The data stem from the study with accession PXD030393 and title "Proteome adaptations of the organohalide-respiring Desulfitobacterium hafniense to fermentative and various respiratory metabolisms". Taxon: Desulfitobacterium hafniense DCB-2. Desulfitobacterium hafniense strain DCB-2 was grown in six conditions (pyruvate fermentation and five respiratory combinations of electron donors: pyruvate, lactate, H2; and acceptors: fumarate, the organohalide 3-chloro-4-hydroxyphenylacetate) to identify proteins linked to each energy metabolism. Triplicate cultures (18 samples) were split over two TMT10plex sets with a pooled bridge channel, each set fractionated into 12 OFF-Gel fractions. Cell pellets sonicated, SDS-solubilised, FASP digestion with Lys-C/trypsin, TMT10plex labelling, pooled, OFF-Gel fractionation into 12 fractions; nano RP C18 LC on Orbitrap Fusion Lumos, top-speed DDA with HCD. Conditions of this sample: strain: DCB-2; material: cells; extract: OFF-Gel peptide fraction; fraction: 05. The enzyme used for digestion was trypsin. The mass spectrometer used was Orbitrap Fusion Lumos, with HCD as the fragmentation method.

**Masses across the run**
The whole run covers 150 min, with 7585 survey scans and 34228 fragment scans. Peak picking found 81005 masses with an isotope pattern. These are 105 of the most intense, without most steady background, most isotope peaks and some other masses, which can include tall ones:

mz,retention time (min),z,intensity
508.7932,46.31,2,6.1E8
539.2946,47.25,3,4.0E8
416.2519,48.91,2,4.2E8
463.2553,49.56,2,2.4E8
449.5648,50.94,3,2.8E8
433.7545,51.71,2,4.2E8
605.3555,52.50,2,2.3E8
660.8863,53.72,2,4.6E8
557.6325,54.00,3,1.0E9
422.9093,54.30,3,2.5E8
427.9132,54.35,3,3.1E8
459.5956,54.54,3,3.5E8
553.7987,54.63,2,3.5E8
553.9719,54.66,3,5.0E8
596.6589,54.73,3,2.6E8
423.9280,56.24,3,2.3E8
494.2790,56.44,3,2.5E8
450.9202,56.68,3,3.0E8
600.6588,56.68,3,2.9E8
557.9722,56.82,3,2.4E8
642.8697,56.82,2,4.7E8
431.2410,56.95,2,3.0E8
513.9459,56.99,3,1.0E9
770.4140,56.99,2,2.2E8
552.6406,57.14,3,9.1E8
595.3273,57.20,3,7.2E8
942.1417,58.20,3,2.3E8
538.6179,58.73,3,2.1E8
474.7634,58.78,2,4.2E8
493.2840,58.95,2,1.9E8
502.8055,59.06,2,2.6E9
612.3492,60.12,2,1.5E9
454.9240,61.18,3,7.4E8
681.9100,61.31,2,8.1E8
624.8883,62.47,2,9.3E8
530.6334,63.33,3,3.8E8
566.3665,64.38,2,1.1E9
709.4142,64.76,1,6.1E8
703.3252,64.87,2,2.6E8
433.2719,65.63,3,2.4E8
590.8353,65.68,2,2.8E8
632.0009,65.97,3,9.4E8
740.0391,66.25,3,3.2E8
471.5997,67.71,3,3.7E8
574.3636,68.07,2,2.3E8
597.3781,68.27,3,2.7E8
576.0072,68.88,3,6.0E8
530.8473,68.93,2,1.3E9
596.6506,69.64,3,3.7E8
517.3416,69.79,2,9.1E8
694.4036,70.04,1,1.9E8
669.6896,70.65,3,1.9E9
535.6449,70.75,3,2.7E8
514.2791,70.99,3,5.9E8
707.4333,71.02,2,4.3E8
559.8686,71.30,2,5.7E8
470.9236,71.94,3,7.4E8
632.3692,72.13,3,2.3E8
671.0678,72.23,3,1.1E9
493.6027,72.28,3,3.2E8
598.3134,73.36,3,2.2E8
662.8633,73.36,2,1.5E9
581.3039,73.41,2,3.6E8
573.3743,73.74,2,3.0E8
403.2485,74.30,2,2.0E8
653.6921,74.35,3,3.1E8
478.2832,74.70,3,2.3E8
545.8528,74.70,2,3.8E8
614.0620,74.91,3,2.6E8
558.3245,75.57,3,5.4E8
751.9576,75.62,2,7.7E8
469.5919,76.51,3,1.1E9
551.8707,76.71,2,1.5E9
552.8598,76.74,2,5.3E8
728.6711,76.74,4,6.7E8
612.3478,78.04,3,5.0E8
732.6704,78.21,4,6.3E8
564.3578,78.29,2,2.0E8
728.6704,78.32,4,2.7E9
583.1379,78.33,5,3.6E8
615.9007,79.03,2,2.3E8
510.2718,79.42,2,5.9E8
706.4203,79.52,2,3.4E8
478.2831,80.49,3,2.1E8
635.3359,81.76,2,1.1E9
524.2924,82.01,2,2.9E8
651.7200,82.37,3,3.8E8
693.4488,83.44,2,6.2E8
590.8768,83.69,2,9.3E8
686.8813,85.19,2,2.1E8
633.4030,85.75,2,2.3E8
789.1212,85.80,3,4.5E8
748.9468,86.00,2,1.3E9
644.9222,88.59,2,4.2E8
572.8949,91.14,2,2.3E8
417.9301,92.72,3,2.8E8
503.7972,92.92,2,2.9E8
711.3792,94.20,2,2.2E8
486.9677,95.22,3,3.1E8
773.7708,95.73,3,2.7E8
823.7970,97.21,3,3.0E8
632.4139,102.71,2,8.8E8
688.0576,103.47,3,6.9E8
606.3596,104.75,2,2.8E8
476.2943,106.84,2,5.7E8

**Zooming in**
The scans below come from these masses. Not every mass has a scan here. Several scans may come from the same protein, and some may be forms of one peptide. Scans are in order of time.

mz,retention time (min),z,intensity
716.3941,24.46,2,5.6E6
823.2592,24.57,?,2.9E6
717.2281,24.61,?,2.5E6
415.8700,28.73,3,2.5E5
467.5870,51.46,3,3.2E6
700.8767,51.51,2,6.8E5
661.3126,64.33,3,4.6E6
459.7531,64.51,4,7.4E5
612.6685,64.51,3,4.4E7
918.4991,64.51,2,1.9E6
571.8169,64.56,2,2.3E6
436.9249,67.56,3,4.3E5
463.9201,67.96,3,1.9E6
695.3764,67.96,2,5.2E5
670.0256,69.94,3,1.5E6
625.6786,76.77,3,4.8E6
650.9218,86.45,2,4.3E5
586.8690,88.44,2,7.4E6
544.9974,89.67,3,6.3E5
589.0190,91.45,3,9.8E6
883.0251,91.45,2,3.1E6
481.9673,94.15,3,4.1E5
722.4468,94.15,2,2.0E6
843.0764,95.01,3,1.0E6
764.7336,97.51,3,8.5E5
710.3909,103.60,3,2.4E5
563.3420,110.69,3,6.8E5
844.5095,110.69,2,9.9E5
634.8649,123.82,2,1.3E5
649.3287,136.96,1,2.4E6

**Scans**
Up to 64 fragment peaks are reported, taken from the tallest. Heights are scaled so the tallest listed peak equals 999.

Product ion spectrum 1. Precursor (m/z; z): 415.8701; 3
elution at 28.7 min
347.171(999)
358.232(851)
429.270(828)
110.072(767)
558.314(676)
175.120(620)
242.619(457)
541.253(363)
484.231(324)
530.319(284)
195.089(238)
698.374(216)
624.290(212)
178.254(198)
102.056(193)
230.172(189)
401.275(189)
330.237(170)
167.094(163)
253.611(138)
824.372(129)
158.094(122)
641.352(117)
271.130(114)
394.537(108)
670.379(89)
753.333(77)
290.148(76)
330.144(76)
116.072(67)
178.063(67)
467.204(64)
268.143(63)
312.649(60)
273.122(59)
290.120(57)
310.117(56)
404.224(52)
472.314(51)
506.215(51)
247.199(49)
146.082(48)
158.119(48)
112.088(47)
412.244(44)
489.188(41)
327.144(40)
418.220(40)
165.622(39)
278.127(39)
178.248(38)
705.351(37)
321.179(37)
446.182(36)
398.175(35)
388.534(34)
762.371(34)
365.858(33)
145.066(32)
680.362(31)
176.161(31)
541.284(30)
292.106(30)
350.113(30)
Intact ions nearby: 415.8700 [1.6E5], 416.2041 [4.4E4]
Peak identities:
* 175.120 = y1 +R
* 290.148 = y2 +D
* 347.171 = y3 +G
* 484.231 = y4 +H
* 242.619 = y4 2+
* 541.253 = y5 +G
* 271.130 = y5 2+
* 358.232 = b1 +[TMT6plex]-Q
* 429.270 = b2 +A
* 558.314 = b3 +E
* 705.351 = b4 +M[Oxidation]
* 762.371 = b5 +G
* 158.094 = y1-NH3
* 273.122 = y2-NH3
* 330.144 = y3-NH3
* 467.204 = y4-NH3
* 624.290 = y6-CH4SO
* 753.333 = y7-CH4SO
* 824.372 = y8-CH4SO
* 412.244 = b2-NH3
* 541.284 = b3-NH3
* 641.352 = b4-CH4SO
* 698.374 = b5-CH4SO
* 330.237 = a1
* 401.275 = a2
* 530.319 = a3
* 394.537 = prec-CH4SO 3+
* 167.094 = internal GH-CO
* 195.089 = internal GH
* 310.117 = internal HGD
* 102.056 = imm E
* 110.072 = imm H
* 112.088 = imm R-NH3
* 230.172 = whole tag
Candidates:
1. [TMT6plex]-QAEM[Oxidation]GHGDR (99%)
From: UDP-N-acetylmuramoyl-tripeptide--D-alanyl-D-alanine ligase (murF, B8FT60)

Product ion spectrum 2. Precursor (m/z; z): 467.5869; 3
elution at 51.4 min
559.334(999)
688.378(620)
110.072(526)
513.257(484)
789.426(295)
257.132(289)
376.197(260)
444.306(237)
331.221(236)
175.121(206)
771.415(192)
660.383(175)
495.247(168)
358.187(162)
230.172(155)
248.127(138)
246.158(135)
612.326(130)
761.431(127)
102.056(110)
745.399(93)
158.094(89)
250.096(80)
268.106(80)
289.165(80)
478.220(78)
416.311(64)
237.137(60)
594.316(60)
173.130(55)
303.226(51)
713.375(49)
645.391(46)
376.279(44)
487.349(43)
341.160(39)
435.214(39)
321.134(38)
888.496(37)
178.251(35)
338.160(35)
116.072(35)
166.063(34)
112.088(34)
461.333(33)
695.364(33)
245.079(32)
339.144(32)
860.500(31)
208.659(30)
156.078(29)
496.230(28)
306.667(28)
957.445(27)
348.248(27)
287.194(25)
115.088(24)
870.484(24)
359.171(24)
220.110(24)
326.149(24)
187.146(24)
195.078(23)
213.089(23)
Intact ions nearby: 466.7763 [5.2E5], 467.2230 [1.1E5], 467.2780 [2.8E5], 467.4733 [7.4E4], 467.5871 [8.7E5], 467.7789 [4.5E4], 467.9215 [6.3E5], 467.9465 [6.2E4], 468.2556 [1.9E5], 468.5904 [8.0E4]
Peak identities: none made
Candidates: no confident match

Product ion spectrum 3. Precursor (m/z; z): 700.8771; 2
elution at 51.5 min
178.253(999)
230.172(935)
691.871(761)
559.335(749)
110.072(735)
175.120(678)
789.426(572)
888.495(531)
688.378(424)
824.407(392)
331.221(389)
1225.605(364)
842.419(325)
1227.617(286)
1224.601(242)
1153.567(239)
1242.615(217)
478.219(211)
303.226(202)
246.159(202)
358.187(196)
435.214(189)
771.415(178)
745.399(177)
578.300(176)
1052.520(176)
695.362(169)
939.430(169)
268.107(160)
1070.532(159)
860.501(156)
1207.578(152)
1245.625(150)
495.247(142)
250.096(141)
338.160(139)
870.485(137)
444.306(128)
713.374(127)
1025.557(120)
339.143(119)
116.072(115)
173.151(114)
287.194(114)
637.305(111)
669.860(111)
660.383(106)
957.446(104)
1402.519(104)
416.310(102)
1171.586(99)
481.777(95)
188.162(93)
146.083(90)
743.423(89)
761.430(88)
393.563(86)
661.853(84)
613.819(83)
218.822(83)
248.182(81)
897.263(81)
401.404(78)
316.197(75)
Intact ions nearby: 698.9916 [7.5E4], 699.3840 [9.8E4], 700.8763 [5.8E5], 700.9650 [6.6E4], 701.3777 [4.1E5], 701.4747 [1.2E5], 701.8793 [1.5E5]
Peak identities:
* 175.120 = y1 +R
* 246.159 = y2 +A
* 713.374 = y6
* 842.419 = y7 +E
* 957.446 = y8 +D
* 1070.532 = y9 +I
* 331.221 = b1 +[TMT6plex]-T
* 444.306 = b2 +I
* 559.335 = b3 +D
* 688.378 = b4 +E
* 789.426 = b5 +T
* 888.495 = b6 +V
* 578.300 = b8 2+ +H[Oxidation]N
* 613.819 = b9 2+ +A
* 495.247 = y4-H2O
* 695.362 = y6-H2O
* 824.407 = y7-H2O
* 939.430 = y8-H2O
* 1052.520 = y9-H2O
* 771.415 = b5-H2O
* 870.485 = b6-H2O
* 303.226 = a1
* 416.310 = a2
* 660.383 = a4
* 761.430 = a5
* 860.501 = a6
* 691.871 = prec-H2O 2+
* 268.107 = internal H[Oxidation]N
* 339.143 = internal H[Oxidation]NA
* 110.072 = imm H
* 230.172 = whole tag
Candidates:
1. [TMT6plex]-TIDETVH[Oxidation]NAR (50%)
From: Cupin 2 conserved barrel domain protein (Dhaf_0788, B8FWW6), if the peptide is right

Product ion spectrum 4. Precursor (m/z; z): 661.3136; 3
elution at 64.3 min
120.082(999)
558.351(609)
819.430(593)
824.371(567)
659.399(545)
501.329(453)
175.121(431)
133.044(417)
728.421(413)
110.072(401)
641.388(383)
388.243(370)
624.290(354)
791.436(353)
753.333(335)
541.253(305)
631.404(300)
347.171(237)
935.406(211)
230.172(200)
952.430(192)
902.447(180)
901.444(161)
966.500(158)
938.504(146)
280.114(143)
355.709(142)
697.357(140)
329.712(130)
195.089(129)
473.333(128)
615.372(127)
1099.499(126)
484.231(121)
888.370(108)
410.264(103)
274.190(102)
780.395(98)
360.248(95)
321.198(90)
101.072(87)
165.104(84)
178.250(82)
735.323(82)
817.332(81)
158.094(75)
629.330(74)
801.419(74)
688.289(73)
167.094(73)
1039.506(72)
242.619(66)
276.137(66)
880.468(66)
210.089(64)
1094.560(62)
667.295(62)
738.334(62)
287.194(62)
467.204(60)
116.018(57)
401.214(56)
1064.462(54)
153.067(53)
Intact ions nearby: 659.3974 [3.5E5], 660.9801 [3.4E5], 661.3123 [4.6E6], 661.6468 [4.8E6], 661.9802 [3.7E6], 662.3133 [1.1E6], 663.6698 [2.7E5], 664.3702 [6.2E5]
Relative to scan 1, this peptide measures about 736.33 Da heavier. Shared peaks include that scan's y1, y3, y4, y4 2+ and y5. Shifted by that mass: that scan's b1 to 1094.560 (b8 here).
Peak identities:
* 175.121 = y1 +R
* 347.171 = y3 +GD
* 484.231 = y4 +H
* 242.619 = y4 2+
* 541.253 = y5 +G
* 688.289 = y6 +M[Oxidation]
* 817.332 = y7 +E
* 888.370 = y8 +A
* 287.194 = b1 +[TMT6plex]-G
* 388.243 = b2 +T
* 501.329 = b3 +L
* 558.351 = b4 +G
* 659.399 = b5 +T
* 819.430 = b6 +C[Carbamidomethyl]
* 966.500 = b7 +F
* 1094.560 = b8 +Q
* 158.094 = y1-NH3
* 467.204 = y4-NH3
* 624.290 = y6-CH4SO
* 753.333 = y7-CH4SO
* 824.371 = y8-CH4SO
* 952.430 = y9-CH4SO
* 1099.499 = y10-CH4SO
* 641.388 = b5-H2O
* 801.419 = b6-H2O
* 360.248 = a2
* 473.333 = a3
* 631.404 = a5
* 791.436 = a6
* 938.504 = a7
* 167.094 = internal GH-CO
* 195.089 = internal GH
* 276.137 = internal FQ
* 101.072 = imm Q
* 110.072 = imm H
* 120.082 = imm F
* 133.044 = imm C(cam)
* 230.172 = whole tag
Candidates:
1. [TMT6plex]-GTLGTC[Carbamidomethyl]FQAEM[Oxidation]GHGDR (99%)
From: UDP-N-acetylmuramoyl-tripeptide--D-alanyl-D-alanine ligase (murF, B8FT60)

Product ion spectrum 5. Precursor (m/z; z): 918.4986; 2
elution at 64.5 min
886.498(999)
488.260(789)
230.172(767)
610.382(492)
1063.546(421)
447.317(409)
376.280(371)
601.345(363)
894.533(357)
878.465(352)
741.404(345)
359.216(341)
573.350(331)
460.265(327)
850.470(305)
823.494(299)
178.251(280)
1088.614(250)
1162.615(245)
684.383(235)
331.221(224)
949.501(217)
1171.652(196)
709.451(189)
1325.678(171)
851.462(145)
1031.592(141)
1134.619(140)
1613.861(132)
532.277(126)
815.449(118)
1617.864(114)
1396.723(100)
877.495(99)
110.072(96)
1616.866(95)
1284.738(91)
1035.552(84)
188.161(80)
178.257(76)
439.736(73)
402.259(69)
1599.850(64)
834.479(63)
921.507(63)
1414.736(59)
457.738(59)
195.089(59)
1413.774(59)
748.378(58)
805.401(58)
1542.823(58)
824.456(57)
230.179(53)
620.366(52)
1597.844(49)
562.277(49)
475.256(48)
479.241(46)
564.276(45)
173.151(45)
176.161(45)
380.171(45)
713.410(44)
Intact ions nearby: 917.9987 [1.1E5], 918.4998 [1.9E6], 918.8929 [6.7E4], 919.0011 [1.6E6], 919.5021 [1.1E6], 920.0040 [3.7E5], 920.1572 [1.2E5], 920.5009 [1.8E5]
Peak identities:
* 376.280 = y1 +K[TMT6plex]
* 447.317 = y2 +A
* 610.382 = y3 +Y
* 709.451 = y4 +V
* 823.494 = y5 +N
* 894.533 = y6 +A
* 1031.592 = y7 +H
* 1088.614 = y8 +G
* 359.216 = b1 +[TMT6plex]-E
* 488.260 = b2 +E
* 601.345 = b3 +L
* 748.378 = b4 +M[Oxidation]
* 805.401 = b5 +G
* 564.276 = b8 2+ +HAN
* 1171.652 = y9-CH4SO
* 1284.738 = y10-CH4SO
* 1413.774 = y11-CH4SO
* 684.383 = b4-CH4SO
* 741.404 = b5-CH4SO
* 878.465 = b6-CH4SO
* 949.501 = b7-CH4SO
* 1063.546 = b8-CH4SO
* 1162.615 = b9-CH4SO
* 1325.678 = b10-CH4SO
* 1396.723 = b11-CH4SO
* 331.221 = a1
* 460.265 = a2
* 573.350 = a3
* 886.498 = prec-CH4SO 2+
* 195.089 = internal GH
* 380.171 = internal GHAN
* 110.072 = imm H
* 230.172 = whole tag
Candidates:
1. [TMT6plex]-EELM[Oxidation]GHANVYAK[TMT6plex] (99%)
From: Cupin 2 conserved barrel domain protein (Dhaf_0788, B8FWW6)

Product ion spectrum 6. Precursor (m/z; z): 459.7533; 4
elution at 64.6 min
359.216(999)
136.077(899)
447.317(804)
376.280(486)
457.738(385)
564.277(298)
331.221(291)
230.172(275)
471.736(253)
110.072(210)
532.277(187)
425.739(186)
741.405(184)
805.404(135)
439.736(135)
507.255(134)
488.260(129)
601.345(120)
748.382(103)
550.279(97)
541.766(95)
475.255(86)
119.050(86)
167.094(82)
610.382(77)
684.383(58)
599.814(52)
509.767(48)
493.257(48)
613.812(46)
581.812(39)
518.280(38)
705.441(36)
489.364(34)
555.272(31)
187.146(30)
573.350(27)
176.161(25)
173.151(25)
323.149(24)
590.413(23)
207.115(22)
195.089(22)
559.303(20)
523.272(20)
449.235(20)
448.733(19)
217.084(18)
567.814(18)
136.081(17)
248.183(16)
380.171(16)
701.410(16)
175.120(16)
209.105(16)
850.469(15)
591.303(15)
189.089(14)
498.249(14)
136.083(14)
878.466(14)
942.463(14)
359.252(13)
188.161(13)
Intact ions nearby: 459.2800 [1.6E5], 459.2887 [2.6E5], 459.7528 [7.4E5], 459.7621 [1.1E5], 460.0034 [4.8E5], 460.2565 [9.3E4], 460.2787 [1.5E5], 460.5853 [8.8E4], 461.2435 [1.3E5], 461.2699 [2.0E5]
The same neutral mass as scan 5, in a different charge state and at about the same time. Recurring here: scan 5's b2, b3, b4, b5, b8 2+, y1, y2 and y3.
Peak identities:
* 376.280 = y1 +K[TMT6plex]
* 447.317 = y2 +A
* 610.382 = y3 +Y
* 359.216 = b1 +[TMT6plex]-E
* 488.260 = b2 +E
* 601.345 = b3 +L
* 748.382 = b4 +M[Oxidation]
* 805.404 = b5 +G
* 942.463 = b6 +H
* 471.736 = b6 2+
* 507.255 = b7 2+ +A
* 564.277 = b8 2+ +N
* 613.812 = b9 2+ +V
* 359.252 = y1-NH3
* 684.383 = b4-CH4SO
* 741.405 = b5-CH4SO
* 878.466 = b6-CH4SO
* 498.249 = b7-H2O 2+
* 555.272 = b8-H2O 2+
* 331.221 = a1
* 573.350 = a3
* 167.094 = internal GH-CO
* 195.089 = internal GH
* 209.105 = internal HA
* 323.149 = internal HAN
* 380.171 = internal GHAN
* 110.072 = imm H
* 136.077 = imm Y
* 230.172 = whole tag
Candidates:
1. [TMT6plex]-EELM[Oxidation]GHANVYAK[TMT6plex] (99%)
From: Cupin 2 conserved barrel domain protein (Dhaf_0788, B8FWW6)

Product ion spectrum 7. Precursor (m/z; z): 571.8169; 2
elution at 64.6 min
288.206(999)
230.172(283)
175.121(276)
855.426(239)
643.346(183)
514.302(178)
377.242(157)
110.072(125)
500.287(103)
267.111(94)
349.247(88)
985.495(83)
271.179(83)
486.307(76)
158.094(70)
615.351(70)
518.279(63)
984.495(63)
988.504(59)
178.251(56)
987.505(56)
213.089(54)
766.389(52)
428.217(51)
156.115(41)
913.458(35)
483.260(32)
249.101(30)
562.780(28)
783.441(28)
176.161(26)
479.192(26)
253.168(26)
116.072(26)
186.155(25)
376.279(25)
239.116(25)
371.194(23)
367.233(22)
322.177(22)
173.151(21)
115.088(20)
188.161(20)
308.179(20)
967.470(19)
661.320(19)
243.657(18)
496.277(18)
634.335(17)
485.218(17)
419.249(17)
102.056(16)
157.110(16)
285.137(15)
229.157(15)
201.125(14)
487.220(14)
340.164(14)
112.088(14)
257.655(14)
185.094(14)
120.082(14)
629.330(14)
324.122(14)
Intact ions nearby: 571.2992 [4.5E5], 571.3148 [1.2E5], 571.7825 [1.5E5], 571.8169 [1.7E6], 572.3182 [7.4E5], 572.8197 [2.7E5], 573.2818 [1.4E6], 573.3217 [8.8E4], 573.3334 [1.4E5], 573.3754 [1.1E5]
Peak identities:
* 175.121 = y1 +R
* 288.206 = y2 +L
* 500.287 = y4 +PD
* 629.330 = y5 +E
* 766.389 = y6 +H
* 377.242 = b1 +[TMT6plex]-F
* 514.302 = b2 +H
* 643.346 = b3 +E
* 855.426 = b5 +PD
* 428.217 = b5 2+
* 157.110 = y1-H2O
* 158.094 = y1-NH3
* 271.179 = y2-NH3
* 483.260 = y4-NH3
* 349.247 = a1
* 486.307 = a2
* 615.351 = a3
* 185.094 = internal PD-CO
* 213.089 = internal PD
* 239.116 = internal HE-CO
* 249.101 = internal HE-H2O
* 267.111 = internal HE
* 479.192 = internal HEPD
* 102.056 = imm E
* 110.072 = imm H
* 112.088 = imm R-NH3
* 120.082 = imm F
* 230.172 = whole tag
Candidates:
1. [TMT6plex]-FHEPDLR (95%)
From: UDP-N-acetylmuramoyl-tripeptide--D-alanyl-D-alanine ligase (murF, B8FT60)

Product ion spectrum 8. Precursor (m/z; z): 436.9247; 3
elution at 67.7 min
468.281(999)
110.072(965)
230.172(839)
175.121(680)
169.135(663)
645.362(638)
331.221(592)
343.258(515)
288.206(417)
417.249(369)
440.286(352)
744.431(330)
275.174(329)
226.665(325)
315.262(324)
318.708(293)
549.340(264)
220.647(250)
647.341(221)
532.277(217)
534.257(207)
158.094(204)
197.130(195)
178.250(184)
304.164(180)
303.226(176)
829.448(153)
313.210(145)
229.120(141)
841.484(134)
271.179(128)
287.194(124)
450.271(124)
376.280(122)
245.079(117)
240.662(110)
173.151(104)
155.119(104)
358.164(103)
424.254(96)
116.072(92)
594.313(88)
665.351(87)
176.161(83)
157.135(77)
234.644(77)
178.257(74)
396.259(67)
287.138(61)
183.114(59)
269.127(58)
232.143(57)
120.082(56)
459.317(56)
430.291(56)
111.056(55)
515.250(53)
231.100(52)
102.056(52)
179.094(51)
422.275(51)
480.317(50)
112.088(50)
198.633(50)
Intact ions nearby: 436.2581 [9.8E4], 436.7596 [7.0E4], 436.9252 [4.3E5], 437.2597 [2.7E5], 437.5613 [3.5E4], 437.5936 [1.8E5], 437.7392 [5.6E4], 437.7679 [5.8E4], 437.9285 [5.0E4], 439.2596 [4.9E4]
Peak identities:
* 175.121 = y1 +R
* 288.206 = y2 +L
* 417.249 = y3 +E
* 532.277 = y4 +N[Deamidated]
* 645.362 = y5 +L
* 744.431 = y6 +V
* 841.484 = y7 +P
* 331.221 = b1 +[TMT6plex]-T
* 468.281 = b2 +H
* 234.644 = b2 2+
* 158.094 = y1-NH3
* 271.179 = y2-NH3
* 515.250 = y4-NH3
* 450.271 = b2-H2O
* 303.226 = a1
* 440.286 = a2
* 169.135 = internal PV-CO
* 197.130 = internal PV
* 229.120 = internal LN[Deamidated]
* 245.079 = internal N[Deamidated]E
* 358.164 = internal LN[Deamidated]E
* 102.056 = imm E
* 110.072 = imm H
* 112.088 = imm R-NH3
* 230.172 = whole tag
Candidates:
1. [TMT6plex]-THPVLN[Deamidated]ELR (99%)
From: Radical SAM domain protein (Dhaf_3350, B8G2L8)

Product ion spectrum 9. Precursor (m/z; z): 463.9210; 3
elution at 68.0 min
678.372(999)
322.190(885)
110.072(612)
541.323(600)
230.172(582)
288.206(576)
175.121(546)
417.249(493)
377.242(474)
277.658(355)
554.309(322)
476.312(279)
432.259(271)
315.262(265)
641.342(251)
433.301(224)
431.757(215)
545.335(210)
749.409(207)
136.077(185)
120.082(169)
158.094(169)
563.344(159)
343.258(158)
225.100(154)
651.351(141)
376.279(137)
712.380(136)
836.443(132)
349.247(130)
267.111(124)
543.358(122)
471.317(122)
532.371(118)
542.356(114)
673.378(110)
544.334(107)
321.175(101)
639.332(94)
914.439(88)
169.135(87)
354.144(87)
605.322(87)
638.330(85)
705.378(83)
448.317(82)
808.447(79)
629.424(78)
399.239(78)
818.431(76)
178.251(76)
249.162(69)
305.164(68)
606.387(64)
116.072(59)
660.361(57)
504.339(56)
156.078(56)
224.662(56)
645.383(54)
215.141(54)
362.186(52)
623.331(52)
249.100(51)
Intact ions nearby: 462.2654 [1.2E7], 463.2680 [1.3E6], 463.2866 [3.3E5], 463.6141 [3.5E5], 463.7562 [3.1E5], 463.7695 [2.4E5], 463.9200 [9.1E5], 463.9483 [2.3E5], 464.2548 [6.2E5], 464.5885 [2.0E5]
Peak identities:
* 175.121 = y1 +R
* 288.206 = y2 +L
* 417.249 = y3 +E
* 554.309 = y4 +H
* 277.658 = y4 2+
* 641.342 = y5 +S
* 321.175 = y5 2+
* 712.380 = y6 +A
* 914.439 = y8 +SD
* 377.242 = b1 +[TMT6plex]-F
* 476.312 = b2 +V
* 563.344 = b3 +S
* 678.372 = b4 +D
* 749.409 = b5 +A
* 836.443 = b6 +S
* 158.094 = y1-NH3
* 399.239 = y3-H2O
* 623.331 = y5-H2O
* 545.335 = b3-H2O
* 660.361 = b4-H2O
* 818.431 = b6-H2O
* 349.247 = a1
* 448.317 = a2
* 808.447 = a6
* 225.100 = internal SH
* 249.100 = internal HE-H2O
* 267.111 = internal HE
* 354.144 = internal SHE
* 110.072 = imm H
* 120.082 = imm F
* 230.172 = whole tag
Candidates:
1. [TMT6plex]-FVSDASHELR (99%)
From: histidine kinase (Dhaf_2230, B8FSQ2)
Likely also present: [TMT6plex]-ISNESPVGK[TMT6plex]/3 at m/z 463.61, with y1 376.279, y2 433.301, y3 532.371, b3 544.334, y4 629.424, b4 673.378

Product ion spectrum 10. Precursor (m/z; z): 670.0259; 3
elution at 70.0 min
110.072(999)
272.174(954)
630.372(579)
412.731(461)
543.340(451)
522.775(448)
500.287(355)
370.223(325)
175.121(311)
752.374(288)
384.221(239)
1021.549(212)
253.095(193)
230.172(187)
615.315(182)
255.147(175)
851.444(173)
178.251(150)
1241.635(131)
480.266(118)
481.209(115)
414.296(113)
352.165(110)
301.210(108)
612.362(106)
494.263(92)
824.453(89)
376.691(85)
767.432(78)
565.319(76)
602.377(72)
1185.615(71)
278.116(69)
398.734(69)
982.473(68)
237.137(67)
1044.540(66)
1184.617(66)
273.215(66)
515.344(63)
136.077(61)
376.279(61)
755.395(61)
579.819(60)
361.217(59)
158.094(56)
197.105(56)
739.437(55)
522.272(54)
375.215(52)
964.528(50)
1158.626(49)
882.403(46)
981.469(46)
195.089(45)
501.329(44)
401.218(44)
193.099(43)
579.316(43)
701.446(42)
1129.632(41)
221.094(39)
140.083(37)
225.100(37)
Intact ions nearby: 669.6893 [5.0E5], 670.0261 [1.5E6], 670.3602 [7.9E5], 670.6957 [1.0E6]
Peak identities:
* 175.121 = y1 +R
* 272.174 = y2 +P
* 401.218 = y3 +E
* 500.287 = y4 +V
* 615.315 = y5 +D
* 752.374 = y6 +H
* 376.691 = y6 2+
* 851.444 = y7 +V
* 964.528 = y8 +L
* 1021.549 = y9 +G
* 1184.617 = y10 +Y
* 1241.635 = y11 +G
* 301.210 = b1 +[TMT6plex]-A
* 414.296 = b2 +I
* 543.340 = b3 +E
* 630.372 = b4 +S
* 767.432 = b5 +H
* 384.221 = b5 2+
* 824.453 = b6 +G
* 412.731 = b6 2+
* 494.263 = b7 2+ +Y
* 1044.540 = b8 +G
* 522.775 = b8 2+
* 579.316 = b9 2+ +L
* 158.094 = y1-NH3
* 255.147 = y2-NH3
* 612.362 = b4-H2O
* 375.215 = b5-H2O 2+
* 273.215 = a1
* 515.344 = a3
* 602.377 = a4
* 739.437 = a5
* 193.099 = internal GY-CO
* 195.089 = internal HG
* 197.105 = internal SH-CO
* 221.094 = internal GY
* 225.100 = internal SH
* 237.137 = internal VH
* 253.095 = internal HD
* 278.116 = internal GYG
* 352.165 = internal VHD
* 481.209 = internal HDVE
* 110.072 = imm H
* 136.077 = imm Y
* 230.172 = whole tag
* 579.819 = b9 2+ 13C
* 1185.615 = y10 13C
Candidates:
1. [TMT6plex]-AIESHGYGLVHDVEPR (99%)
From: Metal dependent phosphohydrolase (Dhaf_4580, B8FWT3)
Likely also present: [TMT6plex]-GITISTSHVEYETANR/3 at m/z 669.69, with b3 501.329, b5 701.446, y7 882.403, y8 981.469

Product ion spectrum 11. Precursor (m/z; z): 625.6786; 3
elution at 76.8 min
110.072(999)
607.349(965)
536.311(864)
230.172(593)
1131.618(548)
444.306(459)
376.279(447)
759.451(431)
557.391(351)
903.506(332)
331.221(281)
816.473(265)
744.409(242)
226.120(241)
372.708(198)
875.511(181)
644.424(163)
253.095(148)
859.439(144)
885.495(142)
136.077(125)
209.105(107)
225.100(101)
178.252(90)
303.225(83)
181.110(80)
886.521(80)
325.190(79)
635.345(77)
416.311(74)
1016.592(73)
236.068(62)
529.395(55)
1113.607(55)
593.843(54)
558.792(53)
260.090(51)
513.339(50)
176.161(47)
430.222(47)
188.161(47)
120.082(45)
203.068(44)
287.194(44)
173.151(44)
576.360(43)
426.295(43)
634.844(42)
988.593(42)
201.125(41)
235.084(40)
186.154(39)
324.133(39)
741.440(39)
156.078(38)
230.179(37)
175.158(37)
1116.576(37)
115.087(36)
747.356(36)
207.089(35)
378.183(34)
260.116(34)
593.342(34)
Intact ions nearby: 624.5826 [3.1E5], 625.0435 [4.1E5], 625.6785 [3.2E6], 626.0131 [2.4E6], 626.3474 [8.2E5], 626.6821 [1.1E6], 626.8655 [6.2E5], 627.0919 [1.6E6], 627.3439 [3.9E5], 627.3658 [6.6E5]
Peak identities:
* 376.279 = y1 +K[TMT6plex]
* 536.311 = y2 +C[Carbamidomethyl]
* 607.349 = y3 +A
* 744.409 = y4 +H
* 372.708 = y4 2+
* 859.439 = y5 +D
* 430.222 = y5 2+
* 1116.576 = y8 +GSL
* 558.792 = y8 2+
* 331.221 = b1 +[TMT6plex]-T
* 444.306 = b2 +L
* 557.391 = b3 +L
* 644.424 = b4 +S
* 759.451 = b5 +D
* 816.473 = b6 +G
* 903.506 = b7 +S
* 1016.592 = b8 +L
* 1131.618 = b9 +D
* 634.844 = b10 2+ +H
* 426.295 = b2-H2O
* 741.440 = b5-H2O
* 885.495 = b7-H2O
* 1113.607 = b9-H2O
* 303.225 = a1
* 416.311 = a2
* 529.395 = a3
* 875.511 = a7
* 988.593 = a8
* 181.110 = internal HA-CO
* 201.125 = internal LS
* 203.068 = internal SD
* 209.105 = internal HA
* 225.100 = internal DH-CO
* 253.095 = internal DH
* 260.090 = internal SDG
* 324.133 = internal DHA
* 110.072 = imm H
* 230.172 = whole tag
Candidates:
1. [TMT6plex]-TLLSDGSLDHAC[Carbamidomethyl]K[TMT6plex] (99%)
From: Glycosyl transferase family 2 (Dhaf_4474, B8FWH8)

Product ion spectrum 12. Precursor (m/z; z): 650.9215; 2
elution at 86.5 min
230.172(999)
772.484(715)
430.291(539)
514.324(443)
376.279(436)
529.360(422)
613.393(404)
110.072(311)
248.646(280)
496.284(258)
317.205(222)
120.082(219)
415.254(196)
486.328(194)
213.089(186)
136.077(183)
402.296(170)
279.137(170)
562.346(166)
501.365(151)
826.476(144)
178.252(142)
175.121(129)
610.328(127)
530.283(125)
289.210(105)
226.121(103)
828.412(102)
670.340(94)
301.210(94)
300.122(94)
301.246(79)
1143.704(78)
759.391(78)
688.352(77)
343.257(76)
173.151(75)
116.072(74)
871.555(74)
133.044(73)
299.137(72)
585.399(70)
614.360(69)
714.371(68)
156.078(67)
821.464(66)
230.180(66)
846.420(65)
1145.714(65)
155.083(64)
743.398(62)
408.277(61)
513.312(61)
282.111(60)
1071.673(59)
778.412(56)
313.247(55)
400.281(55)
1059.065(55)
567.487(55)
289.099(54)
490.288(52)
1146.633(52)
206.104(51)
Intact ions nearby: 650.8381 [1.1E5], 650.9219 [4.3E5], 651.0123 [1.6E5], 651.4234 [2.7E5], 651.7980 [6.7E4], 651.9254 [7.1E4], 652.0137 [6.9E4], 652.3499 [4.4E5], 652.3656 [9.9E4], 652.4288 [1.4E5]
Peak identities:
* 376.279 = y1 +K[TMT6plex]
* 562.346 = y3 +GE
* 772.484 = y5 +PL
* 871.555 = y6 +V
* 317.205 = b1 +[TMT6plex]-S
* 430.291 = b2 +L
* 529.360 = b3 +V
* 289.210 = a1
* 402.296 = a2
* 501.365 = a3
* 230.172 = whole tag
Candidates:
1. [TMT6plex]-SLVPLGEK[TMT6plex] (90%)
From: UDP-N-acetylmuramoyl-tripeptide--D-alanyl-D-alanine ligase (murF, B8FT60)

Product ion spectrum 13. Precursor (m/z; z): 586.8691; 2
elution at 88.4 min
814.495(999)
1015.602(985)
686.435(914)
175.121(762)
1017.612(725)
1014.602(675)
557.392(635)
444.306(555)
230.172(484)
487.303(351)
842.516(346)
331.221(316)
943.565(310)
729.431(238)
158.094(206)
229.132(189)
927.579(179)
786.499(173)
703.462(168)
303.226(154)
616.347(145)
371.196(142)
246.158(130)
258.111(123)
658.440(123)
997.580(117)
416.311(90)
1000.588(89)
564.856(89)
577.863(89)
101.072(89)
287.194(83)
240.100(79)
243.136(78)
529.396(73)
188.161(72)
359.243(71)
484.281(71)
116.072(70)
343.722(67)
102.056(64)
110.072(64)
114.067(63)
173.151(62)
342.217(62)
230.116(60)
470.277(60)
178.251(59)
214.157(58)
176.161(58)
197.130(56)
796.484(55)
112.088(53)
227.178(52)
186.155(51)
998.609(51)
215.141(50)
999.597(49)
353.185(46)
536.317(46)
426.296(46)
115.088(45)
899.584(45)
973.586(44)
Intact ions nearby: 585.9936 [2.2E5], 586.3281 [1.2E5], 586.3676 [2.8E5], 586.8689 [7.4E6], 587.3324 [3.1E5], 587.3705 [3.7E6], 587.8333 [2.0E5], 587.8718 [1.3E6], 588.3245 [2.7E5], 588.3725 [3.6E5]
Peak identities:
* 175.121 = y1 +R
* 246.158 = y2 +A
* 359.243 = y3 +I
* 487.303 = y4 +Q
* 616.347 = y5 +E
* 729.431 = y6 +L
* 842.516 = y7 +L
* 331.221 = b1 +[TMT6plex]-T
* 444.306 = b2 +L
* 557.392 = b3 +L
* 686.435 = b4 +E
* 814.495 = b5 +Q
* 927.579 = b6 +I
* 998.609 = b7 +A
* 158.094 = y1-NH3
* 229.132 = y2-NH3
* 342.217 = y3-NH3
* 470.277 = y4-NH3
* 426.296 = b2-H2O
* 796.484 = b5-H2O
* 303.226 = a1
* 416.311 = a2
* 529.396 = a3
* 658.440 = a4
* 786.499 = a5
* 899.584 = a6
* 577.863 = prec-H2O 2+
* 215.141 = internal LE-CO
* 227.178 = internal LL
* 230.116 = internal EQ-CO
* 240.100 = internal EQ-H2O
* 243.136 = internal LE
* 258.111 = internal EQ
* 353.185 = internal LEQ-H2O
* 371.196 = internal LEQ
* 484.281 = internal LLEQ
* 101.072 = imm Q
* 102.056 = imm E
* 112.088 = imm R-NH3
* 230.172 = whole tag
Candidates:
1. [TMT6plex]-TLLEQIAR (99%)
From: Radical SAM domain protein (Dhaf_3350, B8G2L8)

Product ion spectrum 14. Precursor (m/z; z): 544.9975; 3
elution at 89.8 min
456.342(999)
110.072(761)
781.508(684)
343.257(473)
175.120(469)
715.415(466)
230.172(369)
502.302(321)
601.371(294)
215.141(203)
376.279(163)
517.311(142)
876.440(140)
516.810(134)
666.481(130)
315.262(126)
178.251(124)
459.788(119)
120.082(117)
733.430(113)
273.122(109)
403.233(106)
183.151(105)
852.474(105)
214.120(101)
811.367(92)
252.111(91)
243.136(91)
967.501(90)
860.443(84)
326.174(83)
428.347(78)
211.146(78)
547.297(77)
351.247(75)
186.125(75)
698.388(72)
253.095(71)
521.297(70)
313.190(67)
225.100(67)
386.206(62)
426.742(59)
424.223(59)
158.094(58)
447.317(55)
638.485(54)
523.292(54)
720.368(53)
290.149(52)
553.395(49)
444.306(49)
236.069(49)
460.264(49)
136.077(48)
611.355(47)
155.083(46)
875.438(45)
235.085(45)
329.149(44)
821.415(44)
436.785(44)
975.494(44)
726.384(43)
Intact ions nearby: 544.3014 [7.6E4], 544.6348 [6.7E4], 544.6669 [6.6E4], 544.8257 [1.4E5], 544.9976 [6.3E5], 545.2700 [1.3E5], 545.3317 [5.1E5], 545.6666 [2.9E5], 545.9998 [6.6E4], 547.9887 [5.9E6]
Peak identities:
* 175.120 = y1 +R
* 290.149 = y2 +D
* 403.233 = y3 +I
* 502.302 = y4 +V
* 601.371 = y5 +V
* 715.415 = y6 +N
* 852.474 = y7 +H
* 426.742 = y7 2+
* 967.501 = y8 +D
* 343.257 = b1 +[TMT6plex]-L
* 456.342 = b2 +L
* 553.395 = b3 +P
* 666.481 = b4 +I
* 781.508 = b5 +D
* 459.788 = b6 2+ +H
* 516.810 = b7 2+ +N
* 158.094 = y1-NH3
* 273.122 = y2-NH3
* 386.206 = y3-NH3
* 698.388 = y6-NH3
* 315.262 = a1
* 428.347 = a2
* 638.485 = a4
* 183.151 = internal LP-CO
* 186.125 = internal NV-CO
* 211.146 = internal LP
* 214.120 = internal NV
* 225.100 = internal DH-CO
* 252.111 = internal HN
* 253.095 = internal DH
* 313.190 = internal NVV
* 326.174 = internal PID
* 110.072 = imm H
* 230.172 = whole tag
* 517.311 = b7 2+ 13C
Candidates:
1. [TMT6plex]-LLPIDHNVVIDR (99%)
From: Sporulation protein YtfJ (Dhaf_3422, B8FPK8)

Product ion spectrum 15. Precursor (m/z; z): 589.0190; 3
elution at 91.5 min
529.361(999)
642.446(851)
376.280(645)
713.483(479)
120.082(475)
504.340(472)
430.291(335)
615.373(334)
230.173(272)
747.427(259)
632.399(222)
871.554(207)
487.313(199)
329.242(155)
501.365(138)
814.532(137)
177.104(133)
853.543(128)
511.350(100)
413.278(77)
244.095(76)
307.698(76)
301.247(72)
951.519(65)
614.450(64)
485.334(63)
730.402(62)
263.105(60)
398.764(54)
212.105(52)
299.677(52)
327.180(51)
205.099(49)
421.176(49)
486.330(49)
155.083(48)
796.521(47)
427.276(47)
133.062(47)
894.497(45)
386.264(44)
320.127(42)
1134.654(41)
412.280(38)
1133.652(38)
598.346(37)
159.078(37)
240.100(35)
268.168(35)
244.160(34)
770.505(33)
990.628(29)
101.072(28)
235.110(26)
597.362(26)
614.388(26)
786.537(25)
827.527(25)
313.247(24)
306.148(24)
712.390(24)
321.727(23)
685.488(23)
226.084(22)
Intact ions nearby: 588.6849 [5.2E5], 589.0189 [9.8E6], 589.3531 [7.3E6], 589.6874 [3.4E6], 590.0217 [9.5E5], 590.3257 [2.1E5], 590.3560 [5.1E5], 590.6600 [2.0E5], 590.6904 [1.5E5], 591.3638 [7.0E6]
Peak identities:
* 376.280 = y1 +K[TMT6plex]
* 504.340 = y2 +Q
* 632.399 = y3 +Q
* 747.427 = y4 +D
* 894.497 = y5 +F
* 951.519 = y6 +G
* 329.242 = b1 +[TMT6plex]-V
* 430.291 = b2 +T
* 529.361 = b3 +V
* 642.446 = b4 +I
* 713.483 = b5 +A
* 814.532 = b6 +T
* 871.554 = b7 +G
* 1133.652 = b9 +FD
* 486.330 = y2-H2O
* 487.313 = y2-NH3
* 244.160 = y2-NH3 2+
* 614.388 = y3-H2O
* 615.373 = y3-NH3
* 730.402 = y4-NH3
* 412.280 = b2-H2O
* 511.350 = b3-H2O
* 796.521 = b6-H2O
* 853.543 = b7-H2O
* 301.247 = a1
* 501.365 = a3
* 614.450 = a4
* 685.488 = a5
* 786.537 = a6
* 159.078 = internal TG
* 177.104 = internal GF-CO
* 205.099 = internal GF
* 235.110 = internal FD-CO
* 244.095 = internal DQ
* 263.105 = internal FD
* 306.148 = internal TGF
* 320.127 = internal GFD
* 421.176 = internal TGFD
* 101.072 = imm Q
* 120.082 = imm F
* 230.173 = whole tag
* 1134.654 = b9 13C
Candidates:
1. [TMT6plex]-VTVIATGFDQQK[TMT6plex] (99%)
From: Cell division protein FtsZ (ftsZ, B8FT51)

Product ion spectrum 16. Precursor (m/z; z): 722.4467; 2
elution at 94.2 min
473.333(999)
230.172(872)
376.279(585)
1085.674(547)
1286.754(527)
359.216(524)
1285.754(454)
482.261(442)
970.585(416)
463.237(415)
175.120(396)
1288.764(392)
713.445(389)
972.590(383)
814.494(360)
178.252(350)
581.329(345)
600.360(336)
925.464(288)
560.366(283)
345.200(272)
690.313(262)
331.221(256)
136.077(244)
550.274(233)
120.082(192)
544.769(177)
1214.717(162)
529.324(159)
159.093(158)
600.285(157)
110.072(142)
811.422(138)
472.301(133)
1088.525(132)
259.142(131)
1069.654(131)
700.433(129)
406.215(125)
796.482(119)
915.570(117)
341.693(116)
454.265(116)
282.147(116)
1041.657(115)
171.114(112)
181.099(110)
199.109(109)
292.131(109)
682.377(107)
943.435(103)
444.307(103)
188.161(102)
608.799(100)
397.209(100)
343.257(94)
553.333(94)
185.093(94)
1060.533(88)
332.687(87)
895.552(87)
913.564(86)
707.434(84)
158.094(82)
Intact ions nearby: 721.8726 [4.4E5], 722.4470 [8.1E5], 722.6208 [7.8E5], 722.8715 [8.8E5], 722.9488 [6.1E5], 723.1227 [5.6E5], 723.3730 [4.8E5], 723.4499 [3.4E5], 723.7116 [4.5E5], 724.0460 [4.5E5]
Peak identities:
* 175.120 = y1 +R
* 915.570 = y9
* 972.590 = y10 +G
* 1085.674 = y11 +L
* 359.216 = b1 +[TMT6plex]-E
* 472.301 = b2 +L
* 529.324 = b3 +G
* 600.360 = b4 +A
* 713.445 = b5 +L
* 814.494 = b6 +T
* 913.564 = b7 +V
* 970.585 = b8 +G
* 1069.654 = b9 +V
* 158.094 = y1-NH3
* 259.142 = y2-NH3
* 796.482 = b6-H2O
* 895.552 = b7-H2O
* 331.221 = a1
* 444.307 = a2
* 1041.657 = a9
* 230.172 = whole tag
Candidates:
1. [TMT6plex]-ELGALTVGVVTR (99%)
From: Cell division protein FtsZ (ftsZ, B8FT51)

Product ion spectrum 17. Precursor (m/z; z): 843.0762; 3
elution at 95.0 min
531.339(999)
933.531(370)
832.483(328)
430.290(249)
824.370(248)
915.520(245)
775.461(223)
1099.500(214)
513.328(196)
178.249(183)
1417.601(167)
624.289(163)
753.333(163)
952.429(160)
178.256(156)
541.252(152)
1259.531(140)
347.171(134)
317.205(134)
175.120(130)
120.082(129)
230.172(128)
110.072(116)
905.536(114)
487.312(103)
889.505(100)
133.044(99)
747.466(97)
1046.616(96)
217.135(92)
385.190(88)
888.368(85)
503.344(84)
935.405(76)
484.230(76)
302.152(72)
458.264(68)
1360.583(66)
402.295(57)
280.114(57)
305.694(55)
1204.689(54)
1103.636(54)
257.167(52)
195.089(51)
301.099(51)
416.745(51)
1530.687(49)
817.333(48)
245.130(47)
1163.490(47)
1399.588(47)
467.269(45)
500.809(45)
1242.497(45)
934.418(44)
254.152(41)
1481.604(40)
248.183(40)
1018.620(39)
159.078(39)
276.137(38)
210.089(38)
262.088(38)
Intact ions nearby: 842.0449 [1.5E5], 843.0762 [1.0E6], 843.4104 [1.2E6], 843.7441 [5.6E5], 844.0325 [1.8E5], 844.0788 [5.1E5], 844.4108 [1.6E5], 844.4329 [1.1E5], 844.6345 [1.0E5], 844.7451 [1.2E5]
Against scan 4, this peptide measures about 545.29 Da heavier. Shared peaks include scan 4's y1, y3, y4, y5, y7 and y8. Shifted by that mass: that scan's b1 to 832.483 (b6 here), b2 to 933.531 (b7 here), b3 to 1046.616 (b8 here), b4 to 1103.636 (b9 here), b5 to 1204.689 (b10 here).
Peak identities:
* 175.120 = y1 +R
* 347.171 = y3 +GD
* 484.230 = y4 +H
* 541.252 = y5 +G
* 817.333 = y7 +EM[Oxidation]
* 888.368 = y8 +A
* 1163.490 = y10 +FQ
* 1481.604 = y13 +GTC[Carbamidomethyl]
* 317.205 = b1 +[TMT6plex]-S
* 430.290 = b2 +L
* 531.339 = b3 +T
* 775.461 = b5 +PF
* 832.483 = b6 +G
* 933.531 = b7 +T
* 1046.616 = b8 +L
* 1103.636 = b9 +G
* 1204.689 = b10 +T
* 624.289 = y6-CH4SO
* 753.333 = y7-CH4SO
* 824.370 = y8-CH4SO
* 952.429 = y9-CH4SO
* 1099.500 = y10-CH4SO
* 1259.531 = y11-CH4SO
* 1360.583 = y12-CH4SO
* 1417.601 = y13-CH4SO
* 1530.687 = y14-CH4SO
* 513.328 = b3-H2O
* 915.520 = b7-H2O
* 402.295 = a2
* 503.344 = a3
* 747.466 = a5
* 905.536 = a7
* 1018.620 = a8
* 159.078 = internal GT
* 195.089 = internal GH
* 217.135 = internal PF-CO
* 245.130 = internal PF
* 262.088 = internal TC[Carbamidomethyl]
* 276.137 = internal FQ
* 302.152 = internal PFG
* 110.072 = imm H
* 120.082 = imm F
* 133.044 = imm C(cam)
* 230.172 = whole tag
Candidates:
1. [TMT6plex]-SLTPFGTLGTC[Carbamidomethyl]FQAEM[Oxidation]GHGDR (99%)
From: UDP-N-acetylmuramoyl-tripeptide--D-alanyl-D-alanine ligase (murF, B8FT60)

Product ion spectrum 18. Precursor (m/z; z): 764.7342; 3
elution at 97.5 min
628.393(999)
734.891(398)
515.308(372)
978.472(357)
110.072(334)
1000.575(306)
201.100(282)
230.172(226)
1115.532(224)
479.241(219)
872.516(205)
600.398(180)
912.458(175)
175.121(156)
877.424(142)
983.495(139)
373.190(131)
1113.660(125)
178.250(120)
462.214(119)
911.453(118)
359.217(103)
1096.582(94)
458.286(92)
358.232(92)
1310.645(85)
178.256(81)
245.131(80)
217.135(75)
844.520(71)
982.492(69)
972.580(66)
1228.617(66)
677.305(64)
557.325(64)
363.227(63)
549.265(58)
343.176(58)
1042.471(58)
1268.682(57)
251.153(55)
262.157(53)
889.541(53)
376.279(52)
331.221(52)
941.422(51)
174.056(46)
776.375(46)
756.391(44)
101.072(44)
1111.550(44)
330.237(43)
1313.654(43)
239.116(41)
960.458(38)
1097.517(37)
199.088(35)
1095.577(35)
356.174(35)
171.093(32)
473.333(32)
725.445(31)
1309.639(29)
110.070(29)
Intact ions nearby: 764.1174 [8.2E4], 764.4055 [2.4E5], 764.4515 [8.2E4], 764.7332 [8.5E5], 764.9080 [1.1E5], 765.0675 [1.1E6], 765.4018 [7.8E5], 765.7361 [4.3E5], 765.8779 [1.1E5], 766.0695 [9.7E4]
Peak identities:
* 175.121 = y1 +R
* 479.241 = y3 +W[Trp->Kynurenin]N
* 941.422 = y7
* 1042.471 = y8 +T
* 359.217 = b1 +[TMT6plex]-E
* 458.286 = b2 +V
* 515.308 = b3 +G
* 628.393 = b4 +L
* 725.445 = b5 +P
* 872.516 = b6 +F
* 1000.575 = b7 +Q
* 1113.660 = b8 +I
* 462.214 = y3-NH3
* 677.305 = y5-CH4SO
* 776.375 = y6-CH4SO
* 877.424 = y7-CH4SO
* 978.472 = y8-CH4SO
* 1115.532 = y9-CH4SO
* 1228.617 = y10-CH4SO
* 331.221 = a1
* 600.398 = a4
* 844.520 = a6
* 972.580 = a7
* 217.135 = internal PF-CO
* 239.116 = internal HT
* 245.131 = internal PF
* 251.153 = internal IH
* 373.190 = internal PFQ
* 101.072 = imm Q
* 110.072 = imm H
* 230.172 = whole tag
Candidates:
1. [TMT6plex]-EVGLPFQIHTTVM[Oxidation]DW[Trp->Kynurenin]NR (90%)
From: Radical SAM domain protein (Dhaf_3350, B8G2L8)

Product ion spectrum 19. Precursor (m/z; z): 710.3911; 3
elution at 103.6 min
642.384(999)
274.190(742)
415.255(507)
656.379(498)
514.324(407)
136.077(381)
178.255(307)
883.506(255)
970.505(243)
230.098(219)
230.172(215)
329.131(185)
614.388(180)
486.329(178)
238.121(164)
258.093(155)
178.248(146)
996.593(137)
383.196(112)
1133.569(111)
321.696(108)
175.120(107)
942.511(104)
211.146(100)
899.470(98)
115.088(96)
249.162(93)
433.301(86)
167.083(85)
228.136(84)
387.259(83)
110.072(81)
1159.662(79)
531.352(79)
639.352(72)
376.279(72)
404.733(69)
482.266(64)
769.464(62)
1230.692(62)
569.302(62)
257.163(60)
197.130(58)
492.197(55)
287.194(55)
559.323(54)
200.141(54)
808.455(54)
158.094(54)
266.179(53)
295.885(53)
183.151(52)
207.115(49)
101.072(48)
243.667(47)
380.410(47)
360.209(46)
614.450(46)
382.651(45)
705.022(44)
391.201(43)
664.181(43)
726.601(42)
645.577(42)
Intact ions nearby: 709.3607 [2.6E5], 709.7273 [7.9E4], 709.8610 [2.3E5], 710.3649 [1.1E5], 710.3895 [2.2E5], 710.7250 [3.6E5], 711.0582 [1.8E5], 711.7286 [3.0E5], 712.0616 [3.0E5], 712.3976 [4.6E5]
Peak identities:
* 175.120 = y1 +R
* 274.190 = y2 +V
* 559.323 = y5 +LGD
* 656.379 = y6 +P
* 769.464 = y7 +I
* 883.506 = y8 +N
* 996.593 = y9 +L
* 1159.662 = y10 +Y
* 1230.692 = y11 +A
* 287.194 = b1 +[TMT6plex]-G
* 415.255 = b2 +Q
* 514.324 = b3 +V
* 642.384 = b4 +Q
* 899.470 = b6 +PC[Carbamidomethyl]
* 970.505 = b7 +A
* 1133.569 = b8 +Y
* 158.094 = y1-NH3
* 257.163 = y2-NH3
* 639.352 = y6-NH3
* 387.259 = a2
* 486.329 = a3
* 614.388 = a4
* 942.511 = a7
* 183.151 = internal IP-CO
* 200.141 = internal QV-CO
* 211.146 = internal IP
* 228.136 = internal QV
* 230.098 = internal PC[Carbamidomethyl]-CO
* 258.093 = internal PC[Carbamidomethyl]
* 329.131 = internal PC[Carbamidomethyl]A
* 383.196 = internal PLGD
* 391.201 = internal YLN
* 482.266 = internal PLGDV
* 492.197 = internal PC[Carbamidomethyl]AY
* 101.072 = imm Q
* 136.077 = imm Y
* 230.172 = whole tag
Candidates:
1. [TMT6plex]-GQVQPC[Carbamidomethyl]AYLNIPLGDVR (99%)
From: Radical SAM domain protein (Dhaf_3350, B8G2L8)

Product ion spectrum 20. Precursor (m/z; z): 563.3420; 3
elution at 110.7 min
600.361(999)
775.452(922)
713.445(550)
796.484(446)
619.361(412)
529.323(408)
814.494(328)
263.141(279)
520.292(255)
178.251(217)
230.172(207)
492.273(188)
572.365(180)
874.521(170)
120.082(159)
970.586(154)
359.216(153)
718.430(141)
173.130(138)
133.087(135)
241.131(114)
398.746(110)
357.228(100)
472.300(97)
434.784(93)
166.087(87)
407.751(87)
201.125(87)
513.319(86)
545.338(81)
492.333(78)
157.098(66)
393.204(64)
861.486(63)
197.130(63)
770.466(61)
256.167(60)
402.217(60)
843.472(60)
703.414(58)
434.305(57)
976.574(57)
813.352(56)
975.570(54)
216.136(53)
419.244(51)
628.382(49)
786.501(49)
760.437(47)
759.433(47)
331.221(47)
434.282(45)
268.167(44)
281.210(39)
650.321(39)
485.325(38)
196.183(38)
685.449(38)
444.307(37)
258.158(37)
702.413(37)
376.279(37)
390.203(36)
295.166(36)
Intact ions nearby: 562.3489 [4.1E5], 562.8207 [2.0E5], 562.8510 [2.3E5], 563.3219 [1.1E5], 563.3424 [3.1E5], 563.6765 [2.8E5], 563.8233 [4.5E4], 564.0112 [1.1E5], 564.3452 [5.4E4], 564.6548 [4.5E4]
Compared with scan 16, this peptide measures about 244.13 Da heavier. The peaks in common include scan 16's b1, b2, b3, b4, b5, b6 and b8. Moved by the same mass: that scan's y1 to 419.244 (y3 here).
Peak identities:
* 166.087 = y1 +F
* 263.141 = y2 +P
* 419.244 = y3 +R
* 520.292 = y4 +T
* 619.361 = y5 +V
* 718.430 = y6 +V
* 775.452 = y7 +G
* 874.521 = y8 +V
* 975.570 = y9 +T
* 359.216 = b1 +[TMT6plex]-E
* 472.300 = b2 +L
* 529.323 = b3 +G
* 600.361 = b4 +A
* 713.445 = b5 +L
* 814.494 = b6 +T
* 970.586 = b8 +VG
* 402.217 = y3-NH3
* 796.484 = b6-H2O
* 331.221 = a1
* 444.307 = a2
* 572.365 = a4
* 685.449 = a5
* 786.501 = a6
* 157.098 = internal VG
* 173.130 = internal TV-CO
* 201.125 = internal TV
* 256.167 = internal VGV
* 258.158 = internal TR
* 357.228 = internal VTR
* 120.082 = imm F
* 230.172 = whole tag
* 976.574 = y9 13C
Candidates:
1. [TMT6plex]-ELGALTVGVVTRPF (99%)
From: Cell division protein FtsZ (ftsZ, B8FT51)

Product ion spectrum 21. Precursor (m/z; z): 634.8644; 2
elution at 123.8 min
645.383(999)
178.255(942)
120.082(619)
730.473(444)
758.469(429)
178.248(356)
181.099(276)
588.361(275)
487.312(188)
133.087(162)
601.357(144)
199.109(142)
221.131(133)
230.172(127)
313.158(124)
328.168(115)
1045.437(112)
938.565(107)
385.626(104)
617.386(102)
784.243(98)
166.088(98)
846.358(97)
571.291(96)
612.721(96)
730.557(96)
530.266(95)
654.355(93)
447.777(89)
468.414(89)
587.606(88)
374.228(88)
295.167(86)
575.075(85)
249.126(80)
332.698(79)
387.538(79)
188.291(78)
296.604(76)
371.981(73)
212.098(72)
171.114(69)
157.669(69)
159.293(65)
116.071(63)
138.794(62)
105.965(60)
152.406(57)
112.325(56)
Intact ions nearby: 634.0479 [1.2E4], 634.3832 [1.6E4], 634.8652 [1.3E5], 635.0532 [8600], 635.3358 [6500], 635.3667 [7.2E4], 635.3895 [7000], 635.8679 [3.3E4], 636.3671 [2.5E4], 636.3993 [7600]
Peak identities:
* 166.088 = y1 +F
* 313.158 = y2 +F
* 374.228 = b2 +[TMT6plex]-GS
* 487.312 = b3 +L
* 588.361 = b4 +T
* 645.383 = b5 +G
* 758.469 = b6 +I
* 938.565 = b8-H2O
* 617.386 = a5
* 730.473 = a6
* 120.082 = imm F
* 230.172 = whole tag
Candidates:
1. [TMT6plex]-GSLTGIPTFF (99%)
From: Replicative DNA helicase (Dhaf_4929, B8G0I7)

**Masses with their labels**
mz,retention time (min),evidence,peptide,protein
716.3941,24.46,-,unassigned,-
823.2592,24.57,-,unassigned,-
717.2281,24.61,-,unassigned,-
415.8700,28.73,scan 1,[TMT6plex]-QAEM[Oxidation]GHGDR,murF
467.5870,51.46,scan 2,unassigned,-
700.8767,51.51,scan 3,[TMT6plex]-TIDETVH[Oxidation]NAR (uncertain),"Cupin 2 conserved barrel domain protein (B8FWW6), if the peptide is right"
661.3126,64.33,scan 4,[TMT6plex]-GTLGTC[Carbamidomethyl]FQAEM[Oxidation]GHGDR,murF
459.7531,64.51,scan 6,[TMT6plex]-EELM[Oxidation]GHANVYAK[TMT6plex],Cupin 2 conserved barrel domain protein (B8FWW6)
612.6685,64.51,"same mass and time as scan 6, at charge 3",[TMT6plex]-EELM[Oxidation]GHANVYAK[TMT6plex],Cupin 2 conserved barrel domain protein (B8FWW6)
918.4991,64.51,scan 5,[TMT6plex]-EELM[Oxidation]GHANVYAK[TMT6plex],Cupin 2 conserved barrel domain protein (B8FWW6)
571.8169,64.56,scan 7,[TMT6plex]-FHEPDLR,murF
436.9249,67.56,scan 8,[TMT6plex]-THPVLN[Deamidated]ELR,Radical SAM domain protein (B8G2L8)
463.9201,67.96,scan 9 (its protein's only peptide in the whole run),[TMT6plex]-FVSDASHELR,histidine kinase (B8FSQ2) (rests on one peptide)
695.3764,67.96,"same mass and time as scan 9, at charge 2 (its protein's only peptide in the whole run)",[TMT6plex]-FVSDASHELR,histidine kinase (B8FSQ2) (rests on one peptide)
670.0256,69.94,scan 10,[TMT6plex]-AIESHGYGLVHDVEPR,Metal dependent phosphohydrolase (B8FWT3)
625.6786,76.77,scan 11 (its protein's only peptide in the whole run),[TMT6plex]-TLLSDGSLDHAC[Carbamidomethyl]K[TMT6plex],Glycosyl transferase family 2 (B8FWH8) (rests on one peptide)
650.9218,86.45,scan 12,[TMT6plex]-SLVPLGEK[TMT6plex],murF
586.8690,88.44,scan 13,[TMT6plex]-TLLEQIAR,Radical SAM domain protein (B8G2L8)
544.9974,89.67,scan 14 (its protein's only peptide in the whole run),[TMT6plex]-LLPIDHNVVIDR,Sporulation protein YtfJ (B8FPK8) (rests on one peptide)
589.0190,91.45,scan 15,[TMT6plex]-VTVIATGFDQQK[TMT6plex],ftsZ
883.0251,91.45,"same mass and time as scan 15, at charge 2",[TMT6plex]-VTVIATGFDQQK[TMT6plex],ftsZ
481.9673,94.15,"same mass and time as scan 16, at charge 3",[TMT6plex]-ELGALTVGVVTR,ftsZ
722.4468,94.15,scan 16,[TMT6plex]-ELGALTVGVVTR,ftsZ
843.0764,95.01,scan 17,[TMT6plex]-SLTPFGTLGTC[Carbamidomethyl]FQAEM[Oxidation]GHGDR,murF
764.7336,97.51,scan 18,[TMT6plex]-EVGLPFQIHTTVM[Oxidation]DW[Trp->Kynurenin]NR,Radical SAM domain protein (B8G2L8)
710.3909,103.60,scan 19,[TMT6plex]-GQVQPC[Carbamidomethyl]AYLNIPLGDVR,Radical SAM domain protein (B8G2L8)
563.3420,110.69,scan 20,[TMT6plex]-ELGALTVGVVTRPF,ftsZ
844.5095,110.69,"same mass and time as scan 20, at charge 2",[TMT6plex]-ELGALTVGVVTRPF,ftsZ
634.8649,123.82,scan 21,[TMT6plex]-GSLTGIPTFF,Replicative DNA helicase (B8G0I7)
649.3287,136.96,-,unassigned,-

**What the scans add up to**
- Scans 1, 4, 7, 12 and 17: 5 peptides of UDP-N-acetylmuramoyl-tripeptide--D-alanyl-D-alanine ligase (murF, B8FT60). These scans cover residues 252-258 and 261-289 of its 482 residues.
- Scans 8, 13, 18 and 19: 4 peptides of Radical SAM domain protein (Dhaf_3350, B8G2L8). These scans cover residues 37-44, 136-152, 250-266 and 276-284 of its 332 residues.
- Scans 15, 16 and 20: 3 peptides of Cell division protein FtsZ (ftsZ, B8FT51). These scans cover residues 123-136 and 308-319 of its 353 residues.